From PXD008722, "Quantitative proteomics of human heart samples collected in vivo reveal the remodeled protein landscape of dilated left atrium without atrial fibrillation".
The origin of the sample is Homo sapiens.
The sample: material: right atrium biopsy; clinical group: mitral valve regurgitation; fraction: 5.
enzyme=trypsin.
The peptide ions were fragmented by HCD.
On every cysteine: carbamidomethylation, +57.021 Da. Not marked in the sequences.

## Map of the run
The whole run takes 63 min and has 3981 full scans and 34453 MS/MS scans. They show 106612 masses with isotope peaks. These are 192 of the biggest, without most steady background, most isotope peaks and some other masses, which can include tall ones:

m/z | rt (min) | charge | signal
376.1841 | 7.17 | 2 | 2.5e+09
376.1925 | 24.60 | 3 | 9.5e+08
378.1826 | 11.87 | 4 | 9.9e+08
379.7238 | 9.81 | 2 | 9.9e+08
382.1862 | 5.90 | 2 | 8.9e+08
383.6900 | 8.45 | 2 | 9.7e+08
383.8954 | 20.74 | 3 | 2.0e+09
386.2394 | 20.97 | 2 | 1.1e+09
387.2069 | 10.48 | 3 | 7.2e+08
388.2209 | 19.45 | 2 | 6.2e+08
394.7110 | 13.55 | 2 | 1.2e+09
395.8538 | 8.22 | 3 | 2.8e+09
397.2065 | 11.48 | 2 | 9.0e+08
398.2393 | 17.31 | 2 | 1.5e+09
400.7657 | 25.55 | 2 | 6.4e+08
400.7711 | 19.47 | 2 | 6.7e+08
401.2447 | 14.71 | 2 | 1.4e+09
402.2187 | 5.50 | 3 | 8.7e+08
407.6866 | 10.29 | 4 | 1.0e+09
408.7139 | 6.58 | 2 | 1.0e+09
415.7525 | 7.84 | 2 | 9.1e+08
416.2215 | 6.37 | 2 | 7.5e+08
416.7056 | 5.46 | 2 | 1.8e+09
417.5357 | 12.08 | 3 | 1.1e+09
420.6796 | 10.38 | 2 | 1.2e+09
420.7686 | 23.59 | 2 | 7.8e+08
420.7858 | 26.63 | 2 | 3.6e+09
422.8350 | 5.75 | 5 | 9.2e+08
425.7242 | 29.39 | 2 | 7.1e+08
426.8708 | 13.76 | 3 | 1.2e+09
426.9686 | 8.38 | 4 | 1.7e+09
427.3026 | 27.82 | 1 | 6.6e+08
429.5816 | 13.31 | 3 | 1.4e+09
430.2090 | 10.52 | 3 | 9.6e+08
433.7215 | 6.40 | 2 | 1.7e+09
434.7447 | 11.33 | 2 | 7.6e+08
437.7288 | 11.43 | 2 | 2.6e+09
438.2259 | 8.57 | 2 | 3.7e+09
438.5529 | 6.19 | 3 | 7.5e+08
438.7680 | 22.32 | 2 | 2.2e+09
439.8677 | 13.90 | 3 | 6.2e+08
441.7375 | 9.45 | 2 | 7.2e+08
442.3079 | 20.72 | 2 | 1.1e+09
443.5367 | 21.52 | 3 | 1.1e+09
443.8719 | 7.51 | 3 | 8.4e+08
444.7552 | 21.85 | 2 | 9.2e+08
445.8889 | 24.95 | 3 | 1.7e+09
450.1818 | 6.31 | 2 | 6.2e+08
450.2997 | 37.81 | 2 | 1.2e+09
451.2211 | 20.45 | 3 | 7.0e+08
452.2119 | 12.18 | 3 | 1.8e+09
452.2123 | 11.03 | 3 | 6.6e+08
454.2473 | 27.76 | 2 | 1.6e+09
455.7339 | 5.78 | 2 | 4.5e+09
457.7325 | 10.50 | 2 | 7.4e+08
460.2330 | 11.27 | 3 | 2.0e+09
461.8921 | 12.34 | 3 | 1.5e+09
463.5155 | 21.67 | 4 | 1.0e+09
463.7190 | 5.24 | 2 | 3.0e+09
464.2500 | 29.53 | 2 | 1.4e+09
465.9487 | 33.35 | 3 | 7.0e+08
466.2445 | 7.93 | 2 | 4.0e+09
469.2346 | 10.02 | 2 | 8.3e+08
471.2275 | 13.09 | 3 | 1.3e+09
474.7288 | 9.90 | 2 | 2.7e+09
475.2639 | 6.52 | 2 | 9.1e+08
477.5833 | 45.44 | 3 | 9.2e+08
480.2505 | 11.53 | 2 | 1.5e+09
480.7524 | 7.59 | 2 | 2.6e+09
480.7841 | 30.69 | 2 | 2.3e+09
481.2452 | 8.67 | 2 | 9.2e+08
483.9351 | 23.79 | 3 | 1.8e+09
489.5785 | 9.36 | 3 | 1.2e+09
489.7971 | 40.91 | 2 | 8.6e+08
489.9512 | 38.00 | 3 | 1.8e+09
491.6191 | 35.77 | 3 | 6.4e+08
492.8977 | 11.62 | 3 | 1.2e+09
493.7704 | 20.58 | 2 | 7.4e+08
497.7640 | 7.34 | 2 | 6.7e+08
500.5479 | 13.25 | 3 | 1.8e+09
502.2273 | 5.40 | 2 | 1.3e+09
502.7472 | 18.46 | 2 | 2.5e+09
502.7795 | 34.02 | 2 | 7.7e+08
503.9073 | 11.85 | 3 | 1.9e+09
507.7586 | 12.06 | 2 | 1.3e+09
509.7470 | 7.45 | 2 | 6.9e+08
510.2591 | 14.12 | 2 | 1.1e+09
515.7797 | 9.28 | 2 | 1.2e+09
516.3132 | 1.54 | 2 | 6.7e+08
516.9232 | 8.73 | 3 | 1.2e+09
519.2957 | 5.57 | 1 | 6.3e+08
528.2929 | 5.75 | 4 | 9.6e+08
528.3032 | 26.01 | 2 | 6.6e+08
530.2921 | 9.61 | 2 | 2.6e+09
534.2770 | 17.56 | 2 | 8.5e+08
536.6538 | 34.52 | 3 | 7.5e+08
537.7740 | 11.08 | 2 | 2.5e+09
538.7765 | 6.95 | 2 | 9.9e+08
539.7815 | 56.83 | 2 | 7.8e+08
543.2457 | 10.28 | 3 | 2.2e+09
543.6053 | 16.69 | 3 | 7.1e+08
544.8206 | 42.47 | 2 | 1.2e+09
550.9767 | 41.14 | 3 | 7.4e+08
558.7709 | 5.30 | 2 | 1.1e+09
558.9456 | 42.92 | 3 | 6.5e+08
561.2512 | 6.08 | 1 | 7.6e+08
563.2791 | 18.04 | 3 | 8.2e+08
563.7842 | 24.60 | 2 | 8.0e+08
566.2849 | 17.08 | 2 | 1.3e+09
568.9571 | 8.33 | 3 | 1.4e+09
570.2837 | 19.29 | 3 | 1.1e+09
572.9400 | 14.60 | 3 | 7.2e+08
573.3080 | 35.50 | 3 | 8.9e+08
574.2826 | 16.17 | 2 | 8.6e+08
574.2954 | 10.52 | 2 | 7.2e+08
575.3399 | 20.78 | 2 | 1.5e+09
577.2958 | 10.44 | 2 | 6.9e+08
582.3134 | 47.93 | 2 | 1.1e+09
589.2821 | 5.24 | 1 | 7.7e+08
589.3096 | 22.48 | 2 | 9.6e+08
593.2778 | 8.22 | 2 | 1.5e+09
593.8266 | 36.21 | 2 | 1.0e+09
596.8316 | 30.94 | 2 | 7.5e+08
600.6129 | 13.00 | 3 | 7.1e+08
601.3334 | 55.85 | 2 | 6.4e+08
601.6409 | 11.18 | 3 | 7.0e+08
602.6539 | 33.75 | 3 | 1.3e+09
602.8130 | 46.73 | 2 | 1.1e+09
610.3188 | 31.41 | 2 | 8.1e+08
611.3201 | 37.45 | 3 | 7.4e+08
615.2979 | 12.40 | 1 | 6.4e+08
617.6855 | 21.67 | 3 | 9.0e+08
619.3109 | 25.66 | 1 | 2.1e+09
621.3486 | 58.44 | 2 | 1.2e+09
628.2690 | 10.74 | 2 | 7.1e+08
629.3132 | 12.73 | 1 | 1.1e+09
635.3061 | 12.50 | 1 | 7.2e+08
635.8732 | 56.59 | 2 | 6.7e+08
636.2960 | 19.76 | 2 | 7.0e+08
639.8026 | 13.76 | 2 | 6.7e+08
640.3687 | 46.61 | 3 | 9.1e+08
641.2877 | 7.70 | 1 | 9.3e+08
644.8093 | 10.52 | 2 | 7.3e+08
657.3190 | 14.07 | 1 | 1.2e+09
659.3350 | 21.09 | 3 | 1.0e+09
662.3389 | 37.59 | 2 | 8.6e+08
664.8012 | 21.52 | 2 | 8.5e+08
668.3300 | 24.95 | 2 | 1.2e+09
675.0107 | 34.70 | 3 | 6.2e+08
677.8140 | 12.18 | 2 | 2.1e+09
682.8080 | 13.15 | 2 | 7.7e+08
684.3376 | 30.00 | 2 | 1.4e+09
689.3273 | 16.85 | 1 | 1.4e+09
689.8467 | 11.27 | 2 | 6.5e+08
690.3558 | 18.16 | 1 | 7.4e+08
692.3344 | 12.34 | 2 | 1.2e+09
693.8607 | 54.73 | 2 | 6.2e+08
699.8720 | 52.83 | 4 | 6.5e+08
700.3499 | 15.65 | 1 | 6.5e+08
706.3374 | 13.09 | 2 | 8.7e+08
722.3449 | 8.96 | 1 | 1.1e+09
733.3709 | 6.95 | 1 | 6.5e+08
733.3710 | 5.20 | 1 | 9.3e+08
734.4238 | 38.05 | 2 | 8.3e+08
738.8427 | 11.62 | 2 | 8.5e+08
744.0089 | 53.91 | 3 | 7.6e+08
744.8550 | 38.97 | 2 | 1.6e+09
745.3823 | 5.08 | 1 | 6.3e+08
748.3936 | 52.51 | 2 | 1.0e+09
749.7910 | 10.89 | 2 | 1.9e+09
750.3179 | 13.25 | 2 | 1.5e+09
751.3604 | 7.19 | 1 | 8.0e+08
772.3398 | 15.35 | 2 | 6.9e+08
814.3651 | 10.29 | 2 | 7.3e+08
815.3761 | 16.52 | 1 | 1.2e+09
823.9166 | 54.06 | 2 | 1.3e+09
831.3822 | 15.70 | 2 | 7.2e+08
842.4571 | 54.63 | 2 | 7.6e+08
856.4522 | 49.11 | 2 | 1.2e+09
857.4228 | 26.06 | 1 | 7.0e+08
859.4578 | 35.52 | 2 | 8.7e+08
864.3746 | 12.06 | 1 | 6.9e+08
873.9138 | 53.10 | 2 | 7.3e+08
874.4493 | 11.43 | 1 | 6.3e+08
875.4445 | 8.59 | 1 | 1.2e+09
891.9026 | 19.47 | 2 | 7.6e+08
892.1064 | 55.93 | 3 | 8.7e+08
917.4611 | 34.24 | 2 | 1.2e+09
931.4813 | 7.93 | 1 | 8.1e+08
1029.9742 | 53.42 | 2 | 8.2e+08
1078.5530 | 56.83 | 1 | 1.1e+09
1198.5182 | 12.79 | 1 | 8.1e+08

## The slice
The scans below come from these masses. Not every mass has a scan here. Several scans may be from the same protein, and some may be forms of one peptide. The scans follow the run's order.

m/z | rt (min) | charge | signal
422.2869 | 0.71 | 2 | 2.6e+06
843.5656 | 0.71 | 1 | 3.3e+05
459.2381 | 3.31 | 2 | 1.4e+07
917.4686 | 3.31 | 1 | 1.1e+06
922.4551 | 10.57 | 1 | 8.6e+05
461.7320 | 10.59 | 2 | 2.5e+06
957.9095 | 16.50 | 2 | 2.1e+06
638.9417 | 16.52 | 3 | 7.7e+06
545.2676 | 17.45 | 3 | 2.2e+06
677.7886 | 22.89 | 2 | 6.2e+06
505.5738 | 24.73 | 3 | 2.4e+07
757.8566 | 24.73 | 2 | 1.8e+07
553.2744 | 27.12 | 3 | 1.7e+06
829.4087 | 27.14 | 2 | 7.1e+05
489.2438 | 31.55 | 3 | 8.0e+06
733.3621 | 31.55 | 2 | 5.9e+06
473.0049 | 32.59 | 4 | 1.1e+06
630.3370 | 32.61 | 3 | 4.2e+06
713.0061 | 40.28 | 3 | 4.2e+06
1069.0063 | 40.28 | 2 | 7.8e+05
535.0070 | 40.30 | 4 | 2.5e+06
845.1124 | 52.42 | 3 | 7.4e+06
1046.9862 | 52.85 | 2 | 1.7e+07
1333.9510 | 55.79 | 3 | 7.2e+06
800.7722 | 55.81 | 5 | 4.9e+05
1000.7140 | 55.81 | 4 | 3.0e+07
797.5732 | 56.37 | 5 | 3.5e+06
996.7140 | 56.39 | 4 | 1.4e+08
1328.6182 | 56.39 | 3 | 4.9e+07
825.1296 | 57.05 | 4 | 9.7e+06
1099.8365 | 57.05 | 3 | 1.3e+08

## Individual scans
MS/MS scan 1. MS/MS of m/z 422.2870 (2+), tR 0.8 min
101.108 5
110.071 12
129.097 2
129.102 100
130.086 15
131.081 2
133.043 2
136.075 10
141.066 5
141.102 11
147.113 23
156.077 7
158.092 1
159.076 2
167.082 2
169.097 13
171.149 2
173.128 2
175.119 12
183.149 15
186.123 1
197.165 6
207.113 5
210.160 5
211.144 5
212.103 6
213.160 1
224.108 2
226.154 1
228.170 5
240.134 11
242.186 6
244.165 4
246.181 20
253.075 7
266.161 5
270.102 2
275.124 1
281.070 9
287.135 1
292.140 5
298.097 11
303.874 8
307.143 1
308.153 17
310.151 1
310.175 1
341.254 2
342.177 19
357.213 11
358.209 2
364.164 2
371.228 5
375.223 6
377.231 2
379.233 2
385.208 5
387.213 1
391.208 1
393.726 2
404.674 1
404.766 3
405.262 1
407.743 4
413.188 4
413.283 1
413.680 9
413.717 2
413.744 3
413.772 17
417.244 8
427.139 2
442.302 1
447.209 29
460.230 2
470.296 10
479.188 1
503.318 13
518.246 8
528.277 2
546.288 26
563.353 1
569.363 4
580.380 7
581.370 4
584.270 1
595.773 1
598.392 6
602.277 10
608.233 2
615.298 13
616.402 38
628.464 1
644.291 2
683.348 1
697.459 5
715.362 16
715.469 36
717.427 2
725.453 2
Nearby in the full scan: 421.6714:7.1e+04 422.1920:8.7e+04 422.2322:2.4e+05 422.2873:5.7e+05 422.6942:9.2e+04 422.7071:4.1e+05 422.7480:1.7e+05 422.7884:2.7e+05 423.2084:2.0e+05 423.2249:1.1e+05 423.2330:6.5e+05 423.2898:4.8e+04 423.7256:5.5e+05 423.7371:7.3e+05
Ranking:
- KVIKEVK | confident, 99%
Explained peaks:
ion	m/z
a_1	101.108
y_1-18	129.102
y_1-17	130.086
y_1	147.113
b_2-18	210.160
b_2-17	211.144
b_2	228.170
y_2	246.181
b_3	341.254
y_3-18	357.213
internal IKE	371.228
y_3	375.223
parent-18^2	413.283
parent-17^2	413.772
internal VIKE	470.296
y_4	503.318
b_5-18	580.380
b_5-17	581.370
b_5	598.392
y_5	616.402
b_6	697.459
y_6	715.469

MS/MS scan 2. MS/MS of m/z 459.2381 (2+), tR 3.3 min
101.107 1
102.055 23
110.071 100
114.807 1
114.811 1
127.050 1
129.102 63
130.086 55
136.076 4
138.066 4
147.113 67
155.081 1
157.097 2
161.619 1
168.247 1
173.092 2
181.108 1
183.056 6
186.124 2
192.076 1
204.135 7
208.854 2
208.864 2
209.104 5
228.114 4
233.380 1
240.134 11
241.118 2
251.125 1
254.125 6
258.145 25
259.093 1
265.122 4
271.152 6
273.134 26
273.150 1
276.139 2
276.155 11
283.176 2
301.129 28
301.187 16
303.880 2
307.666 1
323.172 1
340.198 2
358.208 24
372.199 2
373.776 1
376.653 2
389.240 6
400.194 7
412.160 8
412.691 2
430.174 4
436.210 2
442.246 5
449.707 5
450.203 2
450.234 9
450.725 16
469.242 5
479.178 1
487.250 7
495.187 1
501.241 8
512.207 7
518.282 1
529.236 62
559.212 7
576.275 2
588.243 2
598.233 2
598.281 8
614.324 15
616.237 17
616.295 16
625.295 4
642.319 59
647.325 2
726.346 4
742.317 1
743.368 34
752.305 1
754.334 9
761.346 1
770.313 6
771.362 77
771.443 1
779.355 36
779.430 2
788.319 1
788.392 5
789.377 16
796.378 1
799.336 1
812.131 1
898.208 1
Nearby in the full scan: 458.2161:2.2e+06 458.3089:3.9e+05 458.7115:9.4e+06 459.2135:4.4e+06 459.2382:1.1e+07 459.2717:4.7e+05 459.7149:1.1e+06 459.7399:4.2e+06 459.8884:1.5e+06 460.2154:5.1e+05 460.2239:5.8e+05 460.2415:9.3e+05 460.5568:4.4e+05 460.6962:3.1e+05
Ranking:
- NREELEK | confident, 99%
Explained peaks:
ion	m/z
imm K	101.107
imm E	102.055
y_1-18	129.102
y_1-17	130.086
y_1	147.113
b_2-17	254.125
y_2-18	258.145
internal EE	259.093
b_4^2	265.122
b_2	271.152
y_2	276.155
a_3	372.199
y_3	389.240
b_3	400.194
parent-18^2	450.234
parent-17^2	450.725
a_4	501.241
b_4-17	512.207
y_4	518.282
b_4	529.236
a_5	614.324
b_5-17	625.295
b_5	642.319
y_5	647.325
a_6	743.368
b_6-17	754.334
b_6	771.362

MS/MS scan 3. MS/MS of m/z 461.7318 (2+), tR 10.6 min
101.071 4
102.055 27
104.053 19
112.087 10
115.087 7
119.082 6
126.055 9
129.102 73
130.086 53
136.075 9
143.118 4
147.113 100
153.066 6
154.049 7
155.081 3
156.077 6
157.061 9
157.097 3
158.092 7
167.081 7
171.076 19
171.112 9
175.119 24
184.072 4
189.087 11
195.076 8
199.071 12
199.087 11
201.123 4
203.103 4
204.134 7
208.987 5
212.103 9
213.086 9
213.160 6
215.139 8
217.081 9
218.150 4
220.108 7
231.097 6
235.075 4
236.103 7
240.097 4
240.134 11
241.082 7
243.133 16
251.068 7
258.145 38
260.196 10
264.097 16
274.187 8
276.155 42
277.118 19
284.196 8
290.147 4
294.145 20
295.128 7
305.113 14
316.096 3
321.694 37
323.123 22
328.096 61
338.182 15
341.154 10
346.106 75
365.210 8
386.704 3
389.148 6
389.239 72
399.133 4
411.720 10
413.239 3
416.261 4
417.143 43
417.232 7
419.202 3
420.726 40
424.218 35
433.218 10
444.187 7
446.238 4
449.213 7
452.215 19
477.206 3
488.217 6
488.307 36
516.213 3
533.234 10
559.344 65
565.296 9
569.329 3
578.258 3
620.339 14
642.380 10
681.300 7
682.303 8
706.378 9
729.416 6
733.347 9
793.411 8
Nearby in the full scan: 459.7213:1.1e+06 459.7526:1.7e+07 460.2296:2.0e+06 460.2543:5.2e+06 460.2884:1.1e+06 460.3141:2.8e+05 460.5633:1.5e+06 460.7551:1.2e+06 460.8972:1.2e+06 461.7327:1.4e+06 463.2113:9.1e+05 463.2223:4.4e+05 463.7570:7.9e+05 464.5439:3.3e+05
Ranking:
- ESM(+15.99)AVLEK | confident, 99%
Explained peaks:
ion	m/z
a_1	102.055
imm M	104.053
y_1-18	129.102
y_1-17	130.086
internal AV-28	143.118
y_1	147.113
internal AV	171.112
a_2	189.087
b_2-18	199.071
internal VL	213.160
internal LE-28	215.139
b_2	217.081
internal SM(+15.99)	235.075
internal LE	243.133
y_2-18	258.145
y_2	276.155
internal AVL	284.196
b_3-18	346.106
y_3	389.239
internal AVLE	413.239
b_4-18	417.143
y_4	488.307
b_5-18	516.213
y_5	559.344
y_6-64	642.380
y_6	706.378
y_7-64	729.416
y_7	793.411

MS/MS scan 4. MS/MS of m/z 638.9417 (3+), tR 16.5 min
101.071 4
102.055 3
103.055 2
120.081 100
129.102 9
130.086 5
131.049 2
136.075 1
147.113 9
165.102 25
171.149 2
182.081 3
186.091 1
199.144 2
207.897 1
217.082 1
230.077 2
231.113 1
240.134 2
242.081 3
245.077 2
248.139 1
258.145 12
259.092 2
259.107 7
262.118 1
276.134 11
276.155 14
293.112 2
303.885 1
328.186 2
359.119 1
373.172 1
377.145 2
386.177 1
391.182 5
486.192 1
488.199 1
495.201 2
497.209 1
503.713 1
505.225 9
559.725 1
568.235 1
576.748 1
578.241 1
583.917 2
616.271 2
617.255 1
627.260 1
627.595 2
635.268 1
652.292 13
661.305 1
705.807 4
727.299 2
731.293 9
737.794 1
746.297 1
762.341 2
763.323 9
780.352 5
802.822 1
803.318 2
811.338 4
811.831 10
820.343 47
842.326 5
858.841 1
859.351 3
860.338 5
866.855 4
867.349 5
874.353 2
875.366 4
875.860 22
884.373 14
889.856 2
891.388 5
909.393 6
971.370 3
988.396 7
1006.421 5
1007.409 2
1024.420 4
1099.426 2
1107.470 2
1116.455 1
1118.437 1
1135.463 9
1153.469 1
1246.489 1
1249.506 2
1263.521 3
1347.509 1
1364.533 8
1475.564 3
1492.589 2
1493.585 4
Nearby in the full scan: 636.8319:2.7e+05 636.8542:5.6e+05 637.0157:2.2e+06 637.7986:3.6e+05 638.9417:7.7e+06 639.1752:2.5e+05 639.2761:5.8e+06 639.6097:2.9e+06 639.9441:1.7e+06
Ranking:
- FQNDRTEDEQFNDEK | confident, 99%
Explained peaks:
ion	m/z
imm Q	101.071
imm E	102.055
imm F	120.081
y_1-18	129.102
y_1-17	130.086
y_1	147.113
internal ED-28	217.082
internal ND	230.077
internal ED	245.077
a_2	248.139
y_2-18	258.145
b_2-17	259.107
internal FN	262.118
b_2	276.134
y_2	276.155
internal NDE	359.119
y_3-18	373.172
internal FND	377.145
internal NDR	386.177
y_3	391.182
y_4-17	488.199
b_8-17^2	495.201
b_8^2	503.713
y_4	505.225
b_9-17^2	559.725
b_9^2	568.235
y_5-17	635.268
y_5	652.292
b_5	661.305
y_12^2	763.323
y_6	780.352
y_14-18^2	875.366
y_14^2	884.373
b_7	891.388
y_7	909.393
b_8	1006.421
y_8	1024.420
a_9	1107.470
b_9-17	1118.437
b_9	1135.463
y_9	1153.469
b_10-17	1246.489
b_10	1263.521

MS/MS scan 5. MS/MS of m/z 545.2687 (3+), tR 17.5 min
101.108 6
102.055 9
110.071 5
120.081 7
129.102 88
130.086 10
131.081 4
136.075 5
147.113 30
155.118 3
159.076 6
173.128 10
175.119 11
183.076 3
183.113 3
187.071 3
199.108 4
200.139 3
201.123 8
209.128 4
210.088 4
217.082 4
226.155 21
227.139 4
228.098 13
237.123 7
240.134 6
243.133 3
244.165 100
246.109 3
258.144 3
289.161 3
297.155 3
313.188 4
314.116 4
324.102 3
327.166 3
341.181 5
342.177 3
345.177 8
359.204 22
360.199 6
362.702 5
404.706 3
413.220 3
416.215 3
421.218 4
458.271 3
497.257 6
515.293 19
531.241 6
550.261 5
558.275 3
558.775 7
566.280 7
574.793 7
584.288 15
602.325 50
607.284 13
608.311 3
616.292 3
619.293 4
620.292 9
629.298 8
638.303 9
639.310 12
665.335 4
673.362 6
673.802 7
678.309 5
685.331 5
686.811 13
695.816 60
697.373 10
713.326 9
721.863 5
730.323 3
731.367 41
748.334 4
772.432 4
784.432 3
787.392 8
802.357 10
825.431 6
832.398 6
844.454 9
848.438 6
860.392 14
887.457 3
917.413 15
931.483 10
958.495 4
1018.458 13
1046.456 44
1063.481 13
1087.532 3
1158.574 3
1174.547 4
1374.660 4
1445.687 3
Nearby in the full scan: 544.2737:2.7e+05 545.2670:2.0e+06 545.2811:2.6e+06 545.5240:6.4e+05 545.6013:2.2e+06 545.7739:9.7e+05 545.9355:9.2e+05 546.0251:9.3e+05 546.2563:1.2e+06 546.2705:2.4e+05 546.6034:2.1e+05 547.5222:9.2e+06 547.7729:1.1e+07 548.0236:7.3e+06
Ranking:
- TYREYFGEKTDPK | confident, 99%
Explained peaks:
ion	m/z
imm K	101.108
imm E	102.055
imm F	120.081
y_1-18	129.102
y_1-17	130.086
imm Y	136.075
y_1	147.113
y_2-18	226.155
y_2-17	227.139
a_2	237.123
y_2	244.165
internal KTD-18	327.166
y_3-18	341.181
internal KTD	345.177
internal GEKT	416.215
b_3	421.218
b_4	550.261
y_10^2	607.284
b_10-18^2	629.298
b_10^2	638.303
a_5	685.331
b_11-18^2	686.811
b_11^2	695.816
b_5	713.326
a_6	832.398
b_6	860.392
b_7	917.413
a_8	1018.458
b_8	1046.456
b_9	1174.547

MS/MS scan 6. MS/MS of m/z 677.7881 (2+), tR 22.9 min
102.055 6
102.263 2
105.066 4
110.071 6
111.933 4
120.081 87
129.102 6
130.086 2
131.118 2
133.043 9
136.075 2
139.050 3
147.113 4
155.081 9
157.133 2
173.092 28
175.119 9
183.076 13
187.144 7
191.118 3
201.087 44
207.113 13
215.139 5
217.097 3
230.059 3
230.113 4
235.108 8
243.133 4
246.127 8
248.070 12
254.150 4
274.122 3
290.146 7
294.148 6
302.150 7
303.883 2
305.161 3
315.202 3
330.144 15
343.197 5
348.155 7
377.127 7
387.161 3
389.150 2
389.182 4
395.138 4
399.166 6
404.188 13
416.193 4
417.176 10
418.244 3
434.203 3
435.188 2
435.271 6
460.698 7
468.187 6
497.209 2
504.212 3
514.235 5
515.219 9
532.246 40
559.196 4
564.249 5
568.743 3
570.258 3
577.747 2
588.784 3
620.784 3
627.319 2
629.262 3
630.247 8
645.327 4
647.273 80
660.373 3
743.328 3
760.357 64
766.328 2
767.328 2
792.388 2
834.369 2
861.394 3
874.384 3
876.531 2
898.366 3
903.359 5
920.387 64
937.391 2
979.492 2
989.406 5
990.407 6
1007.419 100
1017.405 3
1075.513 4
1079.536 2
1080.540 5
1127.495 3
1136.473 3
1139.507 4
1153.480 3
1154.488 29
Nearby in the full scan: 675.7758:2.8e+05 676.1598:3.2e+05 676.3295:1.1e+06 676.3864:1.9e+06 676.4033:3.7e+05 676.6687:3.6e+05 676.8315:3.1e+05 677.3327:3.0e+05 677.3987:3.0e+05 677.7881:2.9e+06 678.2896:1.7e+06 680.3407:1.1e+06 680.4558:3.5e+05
Ranking:
- EAFSCIDQNRD | confident, 99%
Explained peaks:
ion	m/z
a_1	102.055
imm F	120.081
imm C(cam)	133.043
a_2	173.092
b_2-18	183.076
b_2	201.087
internal FS-28	207.113
internal FS-18	217.097
internal SC-18	230.059
internal FS	235.108
internal CI-28	246.127
internal SC	248.070
internal CI	274.122
y_2	290.146
b_3-18	330.144
b_3	348.155
internal FSC-18	377.127
y_3-17	387.161
internal CID	389.150
internal FSC	395.138
y_3	404.188
b_4-18	417.176
b_4	435.188
y_7^2	460.698
y_8^2	504.212
y_4-18	514.235
y_4-17	515.219
y_4	532.246
y_9-18^2	568.743
y_9^2	577.747
y_5-18	629.262
y_5-17	630.247
y_5	647.273
y_6-17	743.328
y_6	760.357
y_7-17	903.359
y_7	920.387
y_8-18	989.406
y_8	1007.419
y_9-18	1136.473
y_9	1154.488

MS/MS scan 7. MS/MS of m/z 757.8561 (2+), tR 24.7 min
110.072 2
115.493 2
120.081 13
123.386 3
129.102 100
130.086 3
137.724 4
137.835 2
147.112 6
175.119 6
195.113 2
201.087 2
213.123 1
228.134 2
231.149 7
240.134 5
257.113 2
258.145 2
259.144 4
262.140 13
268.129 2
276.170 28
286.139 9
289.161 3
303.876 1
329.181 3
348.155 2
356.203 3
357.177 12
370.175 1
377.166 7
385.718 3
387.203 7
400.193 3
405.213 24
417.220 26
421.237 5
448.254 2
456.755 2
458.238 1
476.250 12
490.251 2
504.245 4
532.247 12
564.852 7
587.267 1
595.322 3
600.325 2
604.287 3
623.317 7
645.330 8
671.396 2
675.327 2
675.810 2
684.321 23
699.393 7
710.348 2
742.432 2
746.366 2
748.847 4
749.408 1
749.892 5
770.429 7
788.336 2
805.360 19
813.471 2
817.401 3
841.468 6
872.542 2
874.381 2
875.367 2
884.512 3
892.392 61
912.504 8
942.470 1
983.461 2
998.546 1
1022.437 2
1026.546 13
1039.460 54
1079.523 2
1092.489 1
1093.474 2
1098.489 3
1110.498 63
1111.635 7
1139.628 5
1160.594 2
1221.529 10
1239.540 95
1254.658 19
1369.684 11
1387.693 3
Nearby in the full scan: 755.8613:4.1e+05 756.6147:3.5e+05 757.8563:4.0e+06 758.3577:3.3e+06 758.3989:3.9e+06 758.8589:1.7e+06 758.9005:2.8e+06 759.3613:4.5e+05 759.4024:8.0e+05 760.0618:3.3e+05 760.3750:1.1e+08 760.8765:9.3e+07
Ranking:
- FKEAFSCIDQNR | confident, 99%
Explained peaks:
ion	m/z
imm F	120.081
y_1	175.119
internal EA	201.087
internal KE-18	240.134
internal KE	258.145
b_2-17	259.144
b_2	276.170
y_2	289.161
internal KEA	329.181
internal EAF	348.155
internal IDQ	357.177
b_3-18	387.203
y_3-17	400.193
b_3	405.213
y_3	417.220
a_4	448.254
b_4-18	458.238
b_4	476.250
y_4	532.247
a_5	595.322
b_5	623.317
y_5	645.330
y_11-17^2	675.810
y_11^2	684.321
b_6	710.348
parent-18^2	748.847
y_6-17	788.336
y_6	805.360
y_7-18	874.381
y_7-17	875.367
y_7	892.392
b_8	983.461
y_8-17	1022.437
y_8	1039.460
y_9-18	1092.489
y_9-17	1093.474
b_9	1098.489
y_9	1110.498
y_10-18	1221.529
y_10	1239.540

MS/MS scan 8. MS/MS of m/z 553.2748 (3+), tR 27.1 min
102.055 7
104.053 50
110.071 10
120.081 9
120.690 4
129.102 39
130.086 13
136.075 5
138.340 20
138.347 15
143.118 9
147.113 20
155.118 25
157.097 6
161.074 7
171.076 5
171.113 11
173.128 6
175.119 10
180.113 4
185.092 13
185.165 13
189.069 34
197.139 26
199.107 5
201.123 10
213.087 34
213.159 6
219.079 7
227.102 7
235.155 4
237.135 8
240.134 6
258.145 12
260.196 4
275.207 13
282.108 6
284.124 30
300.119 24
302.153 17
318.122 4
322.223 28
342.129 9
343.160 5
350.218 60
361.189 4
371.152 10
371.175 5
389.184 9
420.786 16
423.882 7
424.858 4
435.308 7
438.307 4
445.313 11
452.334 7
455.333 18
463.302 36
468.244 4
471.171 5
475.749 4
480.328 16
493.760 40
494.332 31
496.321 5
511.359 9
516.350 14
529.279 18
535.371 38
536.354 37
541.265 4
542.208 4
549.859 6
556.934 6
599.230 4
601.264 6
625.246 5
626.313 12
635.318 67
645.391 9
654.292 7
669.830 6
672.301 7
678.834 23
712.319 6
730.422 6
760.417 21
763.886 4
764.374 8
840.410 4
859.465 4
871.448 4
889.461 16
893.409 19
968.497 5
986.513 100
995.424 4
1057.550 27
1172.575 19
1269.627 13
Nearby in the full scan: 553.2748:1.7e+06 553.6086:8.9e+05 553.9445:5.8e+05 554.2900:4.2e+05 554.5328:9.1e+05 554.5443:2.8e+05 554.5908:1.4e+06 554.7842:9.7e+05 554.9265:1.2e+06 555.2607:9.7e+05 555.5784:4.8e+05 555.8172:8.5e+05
Ranking:
- MGLSPDAPEDEAGIKK | confident, 99%
Explained peaks:
ion	m/z
imm E	102.055
imm M	104.053
y_1-18	129.102
y_1-17	130.086
internal GL-28	143.118
y_1	147.113
internal SP-28	157.097
a_2	161.074
internal GL	171.113
internal LS-28	173.128
internal SP	185.092
b_2	189.069
internal PE-28	199.107
internal LS	201.123
internal PD	213.087
internal PE	227.102
internal GLS-18	240.134
internal GLS	258.145
y_2	275.207
internal SPD-18	282.108
internal PDA	284.124
internal SPD	300.119
b_3	302.153
internal PED	342.129
a_4	361.189
b_4-18	371.175
b_4	389.184
y_4	445.313
internal PEDE	471.171
y_9^2	493.760
y_5	516.350
y_10^2	529.279
internal PEDEA	542.208
internal PEDEAG	599.230
b_6	601.264
internal PDAPED	625.246
y_12-18^2	626.313
y_12^2	635.318
y_6	645.391
b_7-18	654.292
y_13-18^2	669.830
b_7	672.301
y_13^2	678.834
y_7	760.417
y_15^2	763.886
y_8-18	871.448
y_8	889.461
y_9-18	968.497
y_9	986.513
y_10	1057.550
y_11	1172.575
y_12	1269.627

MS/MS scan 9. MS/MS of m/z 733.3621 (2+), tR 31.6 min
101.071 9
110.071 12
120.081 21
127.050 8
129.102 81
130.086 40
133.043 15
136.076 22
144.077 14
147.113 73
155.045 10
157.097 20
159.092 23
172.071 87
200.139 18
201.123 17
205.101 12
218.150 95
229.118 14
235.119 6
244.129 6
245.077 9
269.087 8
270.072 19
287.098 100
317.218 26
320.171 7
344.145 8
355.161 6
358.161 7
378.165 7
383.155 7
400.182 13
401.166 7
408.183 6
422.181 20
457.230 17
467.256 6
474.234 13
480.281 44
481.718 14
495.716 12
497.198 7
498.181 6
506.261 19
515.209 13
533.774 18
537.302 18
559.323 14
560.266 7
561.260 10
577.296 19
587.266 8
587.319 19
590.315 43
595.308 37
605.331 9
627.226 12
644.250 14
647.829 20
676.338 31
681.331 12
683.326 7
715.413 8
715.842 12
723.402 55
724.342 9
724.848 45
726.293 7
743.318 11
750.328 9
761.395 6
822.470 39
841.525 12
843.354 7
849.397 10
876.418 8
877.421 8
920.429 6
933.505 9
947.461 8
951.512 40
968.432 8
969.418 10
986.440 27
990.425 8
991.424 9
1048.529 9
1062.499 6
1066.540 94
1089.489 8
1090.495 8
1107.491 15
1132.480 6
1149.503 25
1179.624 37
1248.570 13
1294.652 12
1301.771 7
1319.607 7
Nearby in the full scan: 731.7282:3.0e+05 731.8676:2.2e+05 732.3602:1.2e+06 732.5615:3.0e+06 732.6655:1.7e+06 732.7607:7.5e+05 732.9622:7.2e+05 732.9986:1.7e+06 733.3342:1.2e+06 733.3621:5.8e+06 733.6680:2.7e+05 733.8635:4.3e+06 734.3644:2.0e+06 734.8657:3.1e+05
Ranking:
- NGDLDEVKDYVAK | confident, 99%
Explained peaks:
ion	m/z
y_1-18	129.102
y_1-17	130.086
imm Y	136.076
a_2	144.077
y_1	147.113
b_2-17	155.045
b_2	172.071
y_2-18	200.139
y_2-17	201.123
y_2	218.150
internal DL	229.118
internal KD	244.129
internal DE	245.077
b_3-18	269.087
b_3-17	270.072
b_3	287.098
y_3	317.218
internal DLD	344.145
internal LDE	358.161
internal DYV	378.165
b_4-17	383.155
b_4	400.182
internal GDLD	401.166
y_8-18^2	467.256
y_4	480.281
b_5-18	497.198
b_5-17	498.181
internal VKDY	506.261
b_5	515.209
y_9^2	533.774
y_5-18	577.296
y_10^2	590.315
y_5	595.308
b_6-17	627.226
b_6	644.250
y_11^2	647.829
y_12^2	676.338
y_6	723.402
parent-17^2	724.848
b_7-17	726.293
b_7	743.318
y_7	822.470
y_8-18	933.505
y_8	951.512
b_9-18	968.432
b_9-17	969.418
b_9	986.440
y_9-18	1048.529
y_9	1066.540
b_10-17	1132.480
b_10	1149.503
y_10	1179.624
b_11	1248.570
y_11	1294.652
b_12	1319.607
Probably mixed in: YRHPECFVCADCNLNLK, charge 3, m/z 732.66; its peaks: b_2 320.171, b_3 457.230, b_5 683.326, y_6 761.395, b_6 843.354, y_7 876.418, y_8 947.461, b_7 990.425, b_8 1089.489, y_9 1107.491

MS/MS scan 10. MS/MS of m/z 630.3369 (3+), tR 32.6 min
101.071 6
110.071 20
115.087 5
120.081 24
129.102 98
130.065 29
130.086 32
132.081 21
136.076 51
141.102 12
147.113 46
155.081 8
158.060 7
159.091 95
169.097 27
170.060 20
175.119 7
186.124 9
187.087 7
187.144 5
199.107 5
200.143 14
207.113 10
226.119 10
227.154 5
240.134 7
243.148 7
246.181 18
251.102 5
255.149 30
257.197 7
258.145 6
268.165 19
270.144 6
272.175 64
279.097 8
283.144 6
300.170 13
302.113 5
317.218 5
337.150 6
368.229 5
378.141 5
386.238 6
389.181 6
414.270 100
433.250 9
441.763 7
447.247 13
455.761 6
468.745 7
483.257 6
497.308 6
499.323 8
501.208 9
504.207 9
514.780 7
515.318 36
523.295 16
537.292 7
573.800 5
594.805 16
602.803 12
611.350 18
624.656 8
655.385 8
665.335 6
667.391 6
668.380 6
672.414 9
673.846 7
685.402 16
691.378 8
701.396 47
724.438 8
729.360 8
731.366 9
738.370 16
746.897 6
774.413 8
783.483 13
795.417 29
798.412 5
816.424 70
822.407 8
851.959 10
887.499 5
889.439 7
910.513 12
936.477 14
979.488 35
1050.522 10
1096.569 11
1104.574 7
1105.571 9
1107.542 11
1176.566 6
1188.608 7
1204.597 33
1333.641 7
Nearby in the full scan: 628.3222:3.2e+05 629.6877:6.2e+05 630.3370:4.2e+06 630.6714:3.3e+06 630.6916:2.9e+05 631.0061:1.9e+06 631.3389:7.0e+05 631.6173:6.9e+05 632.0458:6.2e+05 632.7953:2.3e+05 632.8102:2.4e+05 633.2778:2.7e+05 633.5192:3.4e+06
Ranking:
- WLKKEPGAYDWTPAVK | confident, 99%
Explained peaks:
ion	m/z
y_1-18	129.102
y_1-17	130.086
imm Y	136.076
internal PA-28	141.102
y_1	147.113
internal PG	155.081
imm W	159.091
internal PA	169.097
internal TP	199.107
internal PGA	226.119
internal KE-18	240.134
y_2	246.181
internal YD-28	251.102
internal KK	257.197
internal KE	258.145
internal PAV	268.165
internal TPA	270.144
a_2	272.175
internal YD	279.097
b_2	300.170
internal DW	302.113
y_3	317.218
internal KKE-18	368.229
internal KKE	386.238
internal PGAY	389.181
y_4	414.270
b_8-17^2	447.247
b_8^2	455.761
y_5-18	497.308
internal LKKE	499.323
internal PGAYD	504.207
y_5	515.318
b_9^2	537.292
b_10^2	594.805
y_11^2	602.803
parent-17^3	624.656
b_5-18	667.391
b_5-17	668.380
b_5	685.402
y_6	701.396
b_12-18^2	729.360
y_13^2	731.366
b_12^2	738.370
y_14^2	795.417
y_7-18	798.412
y_7	816.424
b_14^2	822.407
y_15^2	851.959
b_8	910.513
y_8	979.488
y_9	1050.522
y_10	1107.542
b_10	1188.608
y_11	1204.597
y_12	1333.641

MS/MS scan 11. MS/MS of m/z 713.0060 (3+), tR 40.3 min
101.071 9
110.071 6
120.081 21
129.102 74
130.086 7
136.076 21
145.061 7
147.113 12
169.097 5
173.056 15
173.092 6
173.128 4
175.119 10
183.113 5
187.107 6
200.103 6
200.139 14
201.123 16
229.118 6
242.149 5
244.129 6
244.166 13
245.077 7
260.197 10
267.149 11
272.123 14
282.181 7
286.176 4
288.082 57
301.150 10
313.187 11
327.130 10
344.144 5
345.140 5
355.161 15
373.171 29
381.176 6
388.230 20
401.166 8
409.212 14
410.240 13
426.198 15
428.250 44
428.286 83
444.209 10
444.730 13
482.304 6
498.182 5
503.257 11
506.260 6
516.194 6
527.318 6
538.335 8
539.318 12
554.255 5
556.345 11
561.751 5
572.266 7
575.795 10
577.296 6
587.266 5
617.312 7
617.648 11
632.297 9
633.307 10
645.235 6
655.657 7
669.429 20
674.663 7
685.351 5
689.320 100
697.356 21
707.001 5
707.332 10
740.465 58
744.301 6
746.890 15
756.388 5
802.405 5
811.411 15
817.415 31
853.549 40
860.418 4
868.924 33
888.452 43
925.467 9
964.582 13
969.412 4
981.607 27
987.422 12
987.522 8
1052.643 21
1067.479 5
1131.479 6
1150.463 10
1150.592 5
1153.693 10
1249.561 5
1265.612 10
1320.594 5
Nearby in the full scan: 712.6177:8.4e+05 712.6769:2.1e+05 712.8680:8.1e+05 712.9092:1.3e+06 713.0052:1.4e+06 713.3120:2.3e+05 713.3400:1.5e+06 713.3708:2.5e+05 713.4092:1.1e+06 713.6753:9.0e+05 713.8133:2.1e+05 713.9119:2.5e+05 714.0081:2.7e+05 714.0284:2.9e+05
Ranking:
- N(+0.98)GDLDEVKDYVAKGEDVNR | confident, 99%
Explained peaks:
ion	m/z
imm Y	136.076
a_2	145.061
b_2	173.056
y_1	175.119
b_3	288.082
internal DLD	344.144
a_4	373.171
y_3	388.230
b_4	401.166
y_7^2	409.212
y_8^2	444.730
b_5-18	498.182
y_4	503.257
internal VKDY	506.260
b_5	516.194
y_10^2	575.795
y_16^3	617.312
y_16^3 M+1	617.648
y_5	632.297
y_11^2	633.307
b_6	645.235
y_17^3	655.657
y_18^3	674.663
y_6	689.320
y_12^2	697.356
parent-18^3	707.001
parent-17^3	707.332
b_7	744.301
y_13^2	746.890
y_14-18^2	802.405
y_14^2	811.411
y_7	817.415
y_15-17^2	860.418
y_15^2	868.924
y_8	888.452
y_16^2	925.467
b_9-18	969.412
b_9	987.422
y_9	987.522
y_10	1150.592
b_11	1249.561
y_11	1265.612
b_12	1320.594

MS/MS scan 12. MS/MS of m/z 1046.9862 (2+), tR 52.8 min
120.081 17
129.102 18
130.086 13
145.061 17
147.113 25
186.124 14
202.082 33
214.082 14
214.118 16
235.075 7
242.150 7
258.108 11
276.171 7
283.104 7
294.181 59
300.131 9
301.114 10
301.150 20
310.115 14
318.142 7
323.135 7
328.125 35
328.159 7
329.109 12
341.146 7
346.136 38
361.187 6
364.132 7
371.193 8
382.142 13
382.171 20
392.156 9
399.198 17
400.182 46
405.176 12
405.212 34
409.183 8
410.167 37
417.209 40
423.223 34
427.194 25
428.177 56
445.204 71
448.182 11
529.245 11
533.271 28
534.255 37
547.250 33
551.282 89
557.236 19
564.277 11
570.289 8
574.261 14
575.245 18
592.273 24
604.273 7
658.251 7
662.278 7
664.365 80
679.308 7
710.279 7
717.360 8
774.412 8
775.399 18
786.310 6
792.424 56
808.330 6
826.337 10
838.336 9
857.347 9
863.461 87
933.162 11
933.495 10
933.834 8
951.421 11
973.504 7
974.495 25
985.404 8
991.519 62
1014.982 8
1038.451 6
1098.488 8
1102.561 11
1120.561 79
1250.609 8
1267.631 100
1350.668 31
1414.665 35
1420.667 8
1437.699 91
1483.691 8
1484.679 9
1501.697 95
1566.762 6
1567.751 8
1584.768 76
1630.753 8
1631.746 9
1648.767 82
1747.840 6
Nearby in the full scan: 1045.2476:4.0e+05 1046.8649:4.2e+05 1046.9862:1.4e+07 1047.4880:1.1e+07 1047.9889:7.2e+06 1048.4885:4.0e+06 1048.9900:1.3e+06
Ranking:
- GSSNVFSM(+15.99)FEQAQIQEFK | confident, 99%
Explained peaks:
ion	m/z
imm F	120.081
y_1-18	129.102
y_1-17	130.086
b_2	145.061
y_1	147.113
internal NV-28	186.124
internal SN	202.082
b_3-18	214.082
internal NV	214.118
internal SM(+15.99)	235.075
internal QI	242.150
internal EQ	258.108
y_2-18	276.171
y_2	294.181
internal SNV	301.150
a_4	318.142
b_4-18	328.125
internal QAQ	328.159
b_4-17	329.109
b_4	346.136
internal NVF	361.187
internal FSM(+15.99)-18	364.132
internal IQE	371.193
internal FSM(+15.99)	382.142
internal FEQ	405.176
y_3-18	405.212
a_5	417.209
y_3	423.223
b_5-18	427.194
b_5-17	428.177
b_5	445.204
y_4-18	533.271
y_4-17	534.255
y_4	551.282
a_6	564.277
b_6-18	574.261
b_6-17	575.245
b_6	592.273
b_7-17	662.278
y_5	664.365
b_7	679.308
y_6-18	774.412
y_6-17	775.399
y_6	792.424
b_8-18	808.330
b_8	826.337
y_7	863.461
y_8-18	973.504
y_8-17	974.495
y_8	991.519
parent-64^2	1014.982
b_10-64	1038.451
y_9-18	1102.561
y_9	1120.561
y_10-17	1250.609
y_10	1267.631
y_11-64	1350.668
y_11	1414.665
y_12-64	1437.699
y_12-18	1483.691
y_12-17	1484.679
y_12	1501.697
y_13-64	1584.768
y_13-18	1630.753
y_13-17	1631.746
y_13	1648.767
y_14	1747.840

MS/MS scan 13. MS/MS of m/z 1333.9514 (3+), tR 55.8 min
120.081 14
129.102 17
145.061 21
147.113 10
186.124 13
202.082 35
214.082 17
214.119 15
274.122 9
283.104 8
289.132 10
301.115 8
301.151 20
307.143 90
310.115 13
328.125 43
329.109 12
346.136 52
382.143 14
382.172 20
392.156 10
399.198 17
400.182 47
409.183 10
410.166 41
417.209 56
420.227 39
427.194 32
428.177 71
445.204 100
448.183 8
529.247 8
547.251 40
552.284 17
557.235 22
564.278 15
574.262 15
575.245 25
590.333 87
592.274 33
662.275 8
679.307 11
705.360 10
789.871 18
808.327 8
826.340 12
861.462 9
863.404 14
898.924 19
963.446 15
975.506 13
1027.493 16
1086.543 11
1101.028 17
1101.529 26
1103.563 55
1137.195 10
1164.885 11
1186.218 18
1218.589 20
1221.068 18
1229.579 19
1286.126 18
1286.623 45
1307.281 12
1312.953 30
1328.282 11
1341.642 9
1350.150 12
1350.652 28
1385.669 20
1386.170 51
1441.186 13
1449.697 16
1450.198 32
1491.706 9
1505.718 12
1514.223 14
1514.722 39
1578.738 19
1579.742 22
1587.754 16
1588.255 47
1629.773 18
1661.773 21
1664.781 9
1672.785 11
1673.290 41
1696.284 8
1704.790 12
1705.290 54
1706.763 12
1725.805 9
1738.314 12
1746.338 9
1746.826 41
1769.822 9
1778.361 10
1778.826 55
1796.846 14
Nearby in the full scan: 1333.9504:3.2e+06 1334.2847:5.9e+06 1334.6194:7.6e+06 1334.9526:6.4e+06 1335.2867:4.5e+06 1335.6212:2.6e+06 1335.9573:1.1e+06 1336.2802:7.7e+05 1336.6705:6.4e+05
Compared with scan 12, this peptide measures about 1906.87 Da heavier. The peaks in common include that scan's b_2, b_4, b_5, b_6, b_7, b_8 and y_1.
Ranking:
- GSSNVFSM(+15.99)FEQAQIQEFKEAFSCIDQNRDGIICK | confident, 99%
Explained peaks:
ion	m/z
imm F	120.081
y_1-18	129.102
b_2	145.061
y_1	147.113
internal NV-28	186.124
internal SN	202.082
b_3-18	214.082
internal NV	214.119
internal CI	274.122
y_2-18	289.132
internal SNV	301.151
y_2	307.143
b_4-18	328.125
b_4-17	329.109
b_4	346.136
internal FSM(+15.99)	382.143
a_5	417.209
y_3	420.227
b_5-18	427.194
b_5-17	428.177
b_5	445.204
y_9^2	552.284
a_6	564.278
b_6-18	574.262
b_6-17	575.245
y_5	590.333
b_6	592.274
b_7-17	662.275
b_7	679.307
y_6	705.360
y_13^2	789.871
b_8-18	808.327
b_8	826.340
y_7	861.462
y_14^2	863.404
y_15^2	898.924
y_16^2	963.446
y_8	975.506
y_17^2	1027.493
y_9-17	1086.543
y_18^2	1101.028
y_18^2 M+1	1101.529
y_9	1103.563
y_10	1218.589
y_20-17^2	1221.068
y_20^2	1229.579
y_21^2	1286.126
y_21^2 M+1	1286.623
parent-17^3	1328.282
y_22-17^2	1341.642
y_22^2	1350.150
y_22^2 M+1	1350.652
y_23^2	1385.669
y_23^2 M+1	1386.170
y_24-17^2	1441.186
y_24^2	1449.697
y_24^2 M+1	1450.198
y_12	1491.706
y_25-17^2	1505.718
y_25^2	1514.223
y_25^2 M+1	1514.722
y_13	1578.738
y_13 M+1	1579.742
y_26^2	1587.754
y_26^2 M+1	1588.255
y_28-64^2	1672.785
y_28-64^2 M+1	1673.290
y_28-17^2	1696.284
y_28^2	1704.790
y_14	1725.805
y_29-17^2	1769.822
y_15-18	1778.826
y_15	1796.846

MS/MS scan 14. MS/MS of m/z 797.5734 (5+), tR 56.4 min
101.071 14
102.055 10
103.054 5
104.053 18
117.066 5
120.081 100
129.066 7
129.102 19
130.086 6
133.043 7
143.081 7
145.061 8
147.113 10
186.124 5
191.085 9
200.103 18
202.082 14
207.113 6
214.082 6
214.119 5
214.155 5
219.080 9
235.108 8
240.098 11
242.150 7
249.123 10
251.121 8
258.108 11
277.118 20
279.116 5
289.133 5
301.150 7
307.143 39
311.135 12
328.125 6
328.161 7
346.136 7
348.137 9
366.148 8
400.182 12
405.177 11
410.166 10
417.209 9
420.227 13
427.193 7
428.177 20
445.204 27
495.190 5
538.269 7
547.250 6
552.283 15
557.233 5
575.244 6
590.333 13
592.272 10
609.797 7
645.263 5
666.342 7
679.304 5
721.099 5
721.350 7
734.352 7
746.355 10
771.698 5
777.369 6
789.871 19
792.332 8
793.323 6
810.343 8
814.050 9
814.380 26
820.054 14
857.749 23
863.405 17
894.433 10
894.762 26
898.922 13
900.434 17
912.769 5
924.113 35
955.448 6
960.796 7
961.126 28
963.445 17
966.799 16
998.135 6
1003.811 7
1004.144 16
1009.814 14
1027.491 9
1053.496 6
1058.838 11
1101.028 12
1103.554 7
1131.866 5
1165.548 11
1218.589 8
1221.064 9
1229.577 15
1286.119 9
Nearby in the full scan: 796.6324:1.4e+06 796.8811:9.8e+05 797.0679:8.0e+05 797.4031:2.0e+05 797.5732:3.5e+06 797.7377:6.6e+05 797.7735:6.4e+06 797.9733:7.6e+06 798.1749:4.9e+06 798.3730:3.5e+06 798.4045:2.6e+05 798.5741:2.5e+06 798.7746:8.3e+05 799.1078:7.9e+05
Relative to scan 13, the neutral mass is about 16.00 Da lighter. Shared peaks include scan 13's y_13^2, y_14^2, y_15^2, y_16^2, y_17^2, y_18^2, y_20^2 and y_21^2. Moved by the same mass: that scan's b_8 to 810.343.
Ranking:
- GSSNVFSMFEQAQIQEFKEAFSCIDQNRDGIICK | confident, 99%
Explained peaks:
ion	m/z
imm Q	101.071
imm E	102.055
imm M	104.053
a_2	117.066
imm F	120.081
y_1-18	129.102
y_1-17	130.086
imm C(cam)	133.043
b_2	145.061
y_1	147.113
internal NV-28	186.124
internal SM-28	191.085
internal QA	200.103
internal SN	202.082
internal FS-28	207.113
b_3-18	214.082
internal NV	214.119
internal QI-28	214.155
internal SM	219.080
internal FS	235.108
internal EQ-18	240.098
internal QI	242.150
internal FE-28	249.123
internal MF-28	251.121
internal EQ	258.108
internal FE	277.118
internal MF	279.116
y_2-18	289.133
internal SNV	301.150
y_2	307.143
b_4-18	328.125
internal QAQ	328.161
b_4	346.136
internal FSM-18	348.137
internal FSM	366.148
internal FEQ	405.177
a_5	417.209
y_3	420.227
b_5-18	427.193
b_5-17	428.177
b_5	445.204
internal SMFE	495.190
y_9^2	552.283
b_6-17	575.244
y_5	590.333
b_6	592.272
y_10^2	609.797
y_11^2	666.342
b_7	679.304
y_18^3	734.352
y_12^2	746.355
y_19^3	777.369
y_13^2	789.871
b_8-18	792.332
b_8-17	793.323
b_8	810.343
y_20^3	820.054
y_21^3	857.749
y_14^2	863.405
y_15^2	898.922
y_22^3	900.434
y_23^3	924.113
y_16^2	963.445
y_24^3	966.799
y_25^3	1009.814
y_17^2	1027.491
y_26^3	1058.838
y_18^2	1101.028
y_9	1103.554
y_19^2	1165.548
y_10	1218.589
y_20-17^2	1221.064
y_20^2	1229.577
y_21^2	1286.119

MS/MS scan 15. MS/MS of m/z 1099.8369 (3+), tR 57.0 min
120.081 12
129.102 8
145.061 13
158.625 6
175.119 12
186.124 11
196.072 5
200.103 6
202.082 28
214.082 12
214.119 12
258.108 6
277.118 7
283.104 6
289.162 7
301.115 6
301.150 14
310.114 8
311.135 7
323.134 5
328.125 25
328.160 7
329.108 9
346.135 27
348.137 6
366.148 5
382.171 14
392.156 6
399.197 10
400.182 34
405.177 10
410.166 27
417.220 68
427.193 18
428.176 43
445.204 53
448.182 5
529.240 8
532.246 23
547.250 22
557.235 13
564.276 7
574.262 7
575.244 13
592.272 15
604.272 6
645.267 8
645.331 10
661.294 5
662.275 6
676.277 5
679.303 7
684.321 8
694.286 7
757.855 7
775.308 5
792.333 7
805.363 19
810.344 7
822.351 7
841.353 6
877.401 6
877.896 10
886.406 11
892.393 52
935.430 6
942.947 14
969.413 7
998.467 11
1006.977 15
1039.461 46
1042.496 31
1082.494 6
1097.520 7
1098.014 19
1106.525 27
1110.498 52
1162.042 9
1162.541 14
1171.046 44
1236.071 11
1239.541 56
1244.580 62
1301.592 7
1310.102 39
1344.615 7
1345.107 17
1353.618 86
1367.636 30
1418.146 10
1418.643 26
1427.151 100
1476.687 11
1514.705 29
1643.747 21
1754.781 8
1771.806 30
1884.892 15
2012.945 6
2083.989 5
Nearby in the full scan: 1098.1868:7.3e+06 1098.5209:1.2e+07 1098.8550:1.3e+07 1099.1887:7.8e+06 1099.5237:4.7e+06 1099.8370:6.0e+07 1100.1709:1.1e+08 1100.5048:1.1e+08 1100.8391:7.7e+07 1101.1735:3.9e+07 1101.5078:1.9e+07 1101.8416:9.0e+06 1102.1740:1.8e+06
Relative to scan 14, the neutral mass is about 686.34 Da lighter. The peaks in common include scan 14's b_2, b_4, b_5, b_6, b_7 and b_8. Moved by the same mass, divided by the ion's charge: scan 14's y_9 to 417.220 (y_3 here), y_10 to 532.246 (y_4 here), y_17^2 to 684.321 (y_11^2 here), y_18^2 to 757.855 (y_12^2 here), y_20^2 to 886.406 (y_14^2 here).
Ranking:
- GSSNVFSMFEQAQIQEFKEAFSCIDQNR | confident, 99%
Explained peaks:
ion	m/z
imm F	120.081
b_2	145.061
y_1	175.119
internal NV-28	186.124
internal QA	200.103
internal SN	202.082
b_3-18	214.082
internal NV	214.119
internal EQ	258.108
internal FE	277.118
y_2	289.162
internal SNV	301.150
b_4-18	328.125
internal QAQ	328.160
b_4-17	329.108
b_4	346.135
internal FSM-18	348.137
internal FSM	366.148
internal FEQ	405.177
y_3	417.220
b_5-18	427.193
b_5-17	428.176
b_5	445.204
y_4	532.246
a_6	564.276
b_6-18	574.262
b_6-17	575.244
b_6	592.272
y_5	645.331
b_7-18	661.294
b_7-17	662.275
b_7	679.303
y_11^2	684.321
y_12^2	757.855
b_8-18	792.333
y_6	805.363
b_8	810.344
y_14-18^2	877.401
y_14-17^2	877.896
y_14^2	886.406
y_7	892.393
y_15^2	942.947
y_16-17^2	998.467
y_16^2	1006.977
y_8	1039.461
y_17^2	1042.496
y_18-18^2	1097.520
y_18-17^2	1098.014
y_18^2	1106.525
y_9	1110.498
y_19-18^2	1162.042
y_19-17^2	1162.541
y_19^2	1171.046
y_20-17^2	1236.071
y_10	1239.541
y_20^2	1244.580
y_21-17^2	1301.592
y_21^2	1310.102
y_22-18^2	1344.615
y_22-17^2	1345.107
y_22^2	1353.618
y_11	1367.636
y_23-18^2	1418.146
y_23-17^2	1418.643
y_23^2	1427.151
y_24^2	1476.687
y_12	1514.705
y_13	1643.747
y_14-17	1754.781
y_14	1771.806
y_15	1884.892
y_16	2012.945
y_17	2083.989

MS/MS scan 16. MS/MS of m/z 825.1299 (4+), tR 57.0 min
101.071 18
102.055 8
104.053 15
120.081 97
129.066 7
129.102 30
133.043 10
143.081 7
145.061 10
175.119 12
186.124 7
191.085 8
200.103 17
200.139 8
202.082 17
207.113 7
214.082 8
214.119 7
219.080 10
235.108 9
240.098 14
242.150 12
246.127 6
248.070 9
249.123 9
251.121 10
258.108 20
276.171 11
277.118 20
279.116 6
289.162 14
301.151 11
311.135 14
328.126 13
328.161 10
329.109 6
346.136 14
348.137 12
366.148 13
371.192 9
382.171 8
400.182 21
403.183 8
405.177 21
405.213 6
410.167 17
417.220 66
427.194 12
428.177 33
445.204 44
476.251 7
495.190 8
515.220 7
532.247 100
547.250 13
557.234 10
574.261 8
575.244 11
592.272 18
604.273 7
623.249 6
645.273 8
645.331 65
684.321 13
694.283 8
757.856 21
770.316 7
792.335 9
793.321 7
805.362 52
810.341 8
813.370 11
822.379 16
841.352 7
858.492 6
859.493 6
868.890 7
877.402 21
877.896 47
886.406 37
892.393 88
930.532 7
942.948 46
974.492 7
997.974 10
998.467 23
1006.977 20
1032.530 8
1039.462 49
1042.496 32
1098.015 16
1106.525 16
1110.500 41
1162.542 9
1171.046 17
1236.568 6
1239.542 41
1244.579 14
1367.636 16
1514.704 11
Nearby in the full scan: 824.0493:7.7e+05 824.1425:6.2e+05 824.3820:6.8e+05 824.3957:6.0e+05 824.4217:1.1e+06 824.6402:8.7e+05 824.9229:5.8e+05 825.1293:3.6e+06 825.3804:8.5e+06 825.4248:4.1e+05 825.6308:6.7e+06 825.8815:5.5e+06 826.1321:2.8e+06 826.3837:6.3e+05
The same neutral mass as scan 15, at another charge and at about the same time. The peaks in common include scan 15's y_12^2, y_14^2, y_15^2, y_16^2, y_17^2, y_18^2, y_19^2 and y_20^2.
Ranking:
- GSSNVFSMFEQAQIQEFKEAFSCIDQNR | confident, 99%
Explained peaks:
ion	m/z
imm Q	101.071
imm E	102.055
imm M	104.053
imm F	120.081
imm C(cam)	133.043
b_2	145.061
y_1	175.119
internal NV-28	186.124
internal SM-28	191.085
internal QA	200.103
internal SN	202.082
internal FS-28	207.113
b_3-18	214.082
internal NV	214.119
internal SM	219.080
internal FS	235.108
internal EQ-18	240.098
internal QI	242.150
internal SC	248.070
internal FE-28	249.123
internal MF-28	251.121
internal EQ	258.108
internal FK	276.171
internal FE	277.118
internal MF	279.116
y_2	289.162
internal SNV	301.151
b_4-18	328.126
internal QAQ	328.161
b_4-17	329.109
b_4	346.136
internal FSM-18	348.137
internal FSM	366.148
internal IQE	371.192
y_6^2	403.183
internal FEQ	405.177
internal EFK	405.213
y_3	417.220
b_5-18	427.194
b_5-17	428.177
b_5	445.204
internal FKEA	476.251
internal SMFE	495.190
y_4-17	515.220
y_4	532.247
b_6-18	574.261
b_6-17	575.244
b_6	592.272
y_5	645.331
y_11^2	684.321
y_12^2	757.856
b_8-18	792.335
b_8-17	793.321
y_6	805.362
b_8	810.341
y_13-18^2	813.370
y_13^2	822.379
y_14-18^2	877.402
y_14-17^2	877.896
y_14^2	886.406
y_7	892.393
y_15^2	942.948
y_16-18^2	997.974
y_16-17^2	998.467
y_16^2	1006.977
y_8	1039.462
y_17^2	1042.496
y_18-17^2	1098.015
y_18^2	1106.525
y_9	1110.500
y_19-17^2	1162.542
y_19^2	1171.046
y_10	1239.542
y_20^2	1244.579
y_11	1367.636
y_12	1514.704

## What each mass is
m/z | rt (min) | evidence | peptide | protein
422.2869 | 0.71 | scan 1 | KVIKEVK | DNAJA2
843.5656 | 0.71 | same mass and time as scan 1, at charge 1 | KVIKEVK | DNAJA2
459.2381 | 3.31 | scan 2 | NREELEK | INMT
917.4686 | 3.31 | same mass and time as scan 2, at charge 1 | NREELEK | INMT
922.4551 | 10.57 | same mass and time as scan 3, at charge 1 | ESM(+15.99)AVLEK | CAB39
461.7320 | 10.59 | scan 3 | ESM(+15.99)AVLEK | CAB39
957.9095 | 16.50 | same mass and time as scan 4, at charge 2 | FQNDRTEDEQFNDEK | CAB39
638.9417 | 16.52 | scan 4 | FQNDRTEDEQFNDEK | CAB39
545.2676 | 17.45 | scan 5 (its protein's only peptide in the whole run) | TYREYFGEKTDPK | MRPL38 (rests on one peptide)
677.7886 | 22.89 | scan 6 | EAFSCIDQNRD | MYL7
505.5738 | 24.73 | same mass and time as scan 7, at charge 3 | FKEAFSCIDQNR | MYL7
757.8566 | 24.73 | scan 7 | FKEAFSCIDQNR | MYL7
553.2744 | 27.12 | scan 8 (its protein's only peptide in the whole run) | MGLSPDAPEDEAGIKK | LYPLA2 (rests on one peptide)
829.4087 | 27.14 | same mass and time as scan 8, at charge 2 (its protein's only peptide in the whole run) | MGLSPDAPEDEAGIKK | LYPLA2 (rests on one peptide)
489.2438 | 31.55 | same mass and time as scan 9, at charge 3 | NGDLDEVKDYVAK | MTPN
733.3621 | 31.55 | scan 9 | NGDLDEVKDYVAK | MTPN
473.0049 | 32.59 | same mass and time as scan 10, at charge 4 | WLKKEPGAYDWTPAVK | INMT
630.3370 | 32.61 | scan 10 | WLKKEPGAYDWTPAVK | INMT
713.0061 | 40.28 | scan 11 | N(+0.98)GDLDEVKDYVAKGEDVNR | MTPN
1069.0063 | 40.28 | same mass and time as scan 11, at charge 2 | N(+0.98)GDLDEVKDYVAKGEDVNR | MTPN
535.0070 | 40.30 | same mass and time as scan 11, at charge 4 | N(+0.98)GDLDEVKDYVAKGEDVNR | MTPN
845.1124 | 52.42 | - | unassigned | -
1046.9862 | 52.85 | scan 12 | GSSNVFSM(+15.99)FEQAQIQEFK | MYL7
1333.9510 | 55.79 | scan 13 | GSSNVFSM(+15.99)FEQAQIQEFKEAFSCIDQNRDGIICK | MYL7
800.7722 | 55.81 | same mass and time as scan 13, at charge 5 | GSSNVFSM(+15.99)FEQAQIQEFKEAFSCIDQNRDGIICK | MYL7
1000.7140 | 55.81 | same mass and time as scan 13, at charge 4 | GSSNVFSM(+15.99)FEQAQIQEFKEAFSCIDQNRDGIICK | MYL7
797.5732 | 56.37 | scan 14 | GSSNVFSMFEQAQIQEFKEAFSCIDQNRDGIICK | MYL7
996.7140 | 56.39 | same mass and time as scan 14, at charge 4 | GSSNVFSMFEQAQIQEFKEAFSCIDQNRDGIICK | MYL7
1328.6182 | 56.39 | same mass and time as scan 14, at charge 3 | GSSNVFSMFEQAQIQEFKEAFSCIDQNRDGIICK | MYL7
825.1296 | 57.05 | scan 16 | GSSNVFSMFEQAQIQEFKEAFSCIDQNR | MYL7
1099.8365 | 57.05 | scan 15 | GSSNVFSMFEQAQIQEFKEAFSCIDQNR | MYL7

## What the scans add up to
- Scans 2 and 10: 2 peptides of Indolethylamine N-methyltransferase (INMT, O95050). These scans cover residues 90-112 of its 263 residues.
- Scans 3 and 4: 2 peptides of Calcium-binding protein 39 (CAB39, Q9Y376). These scans cover residues 21-28 and 309-323 of its 341 residues.
- Scans 6, 7, 12, 13, 14, 15 and 16: 5 peptides of Myosin regulatory light chain 2, atrial isoform (MYL7, Q01449). These scans cover residues 21-54 of its 175 residues.
- Scans 9 and 11: 2 peptides of Myotrophin (MTPN, P58546). These scans cover residues 12-30 of its 118 residues.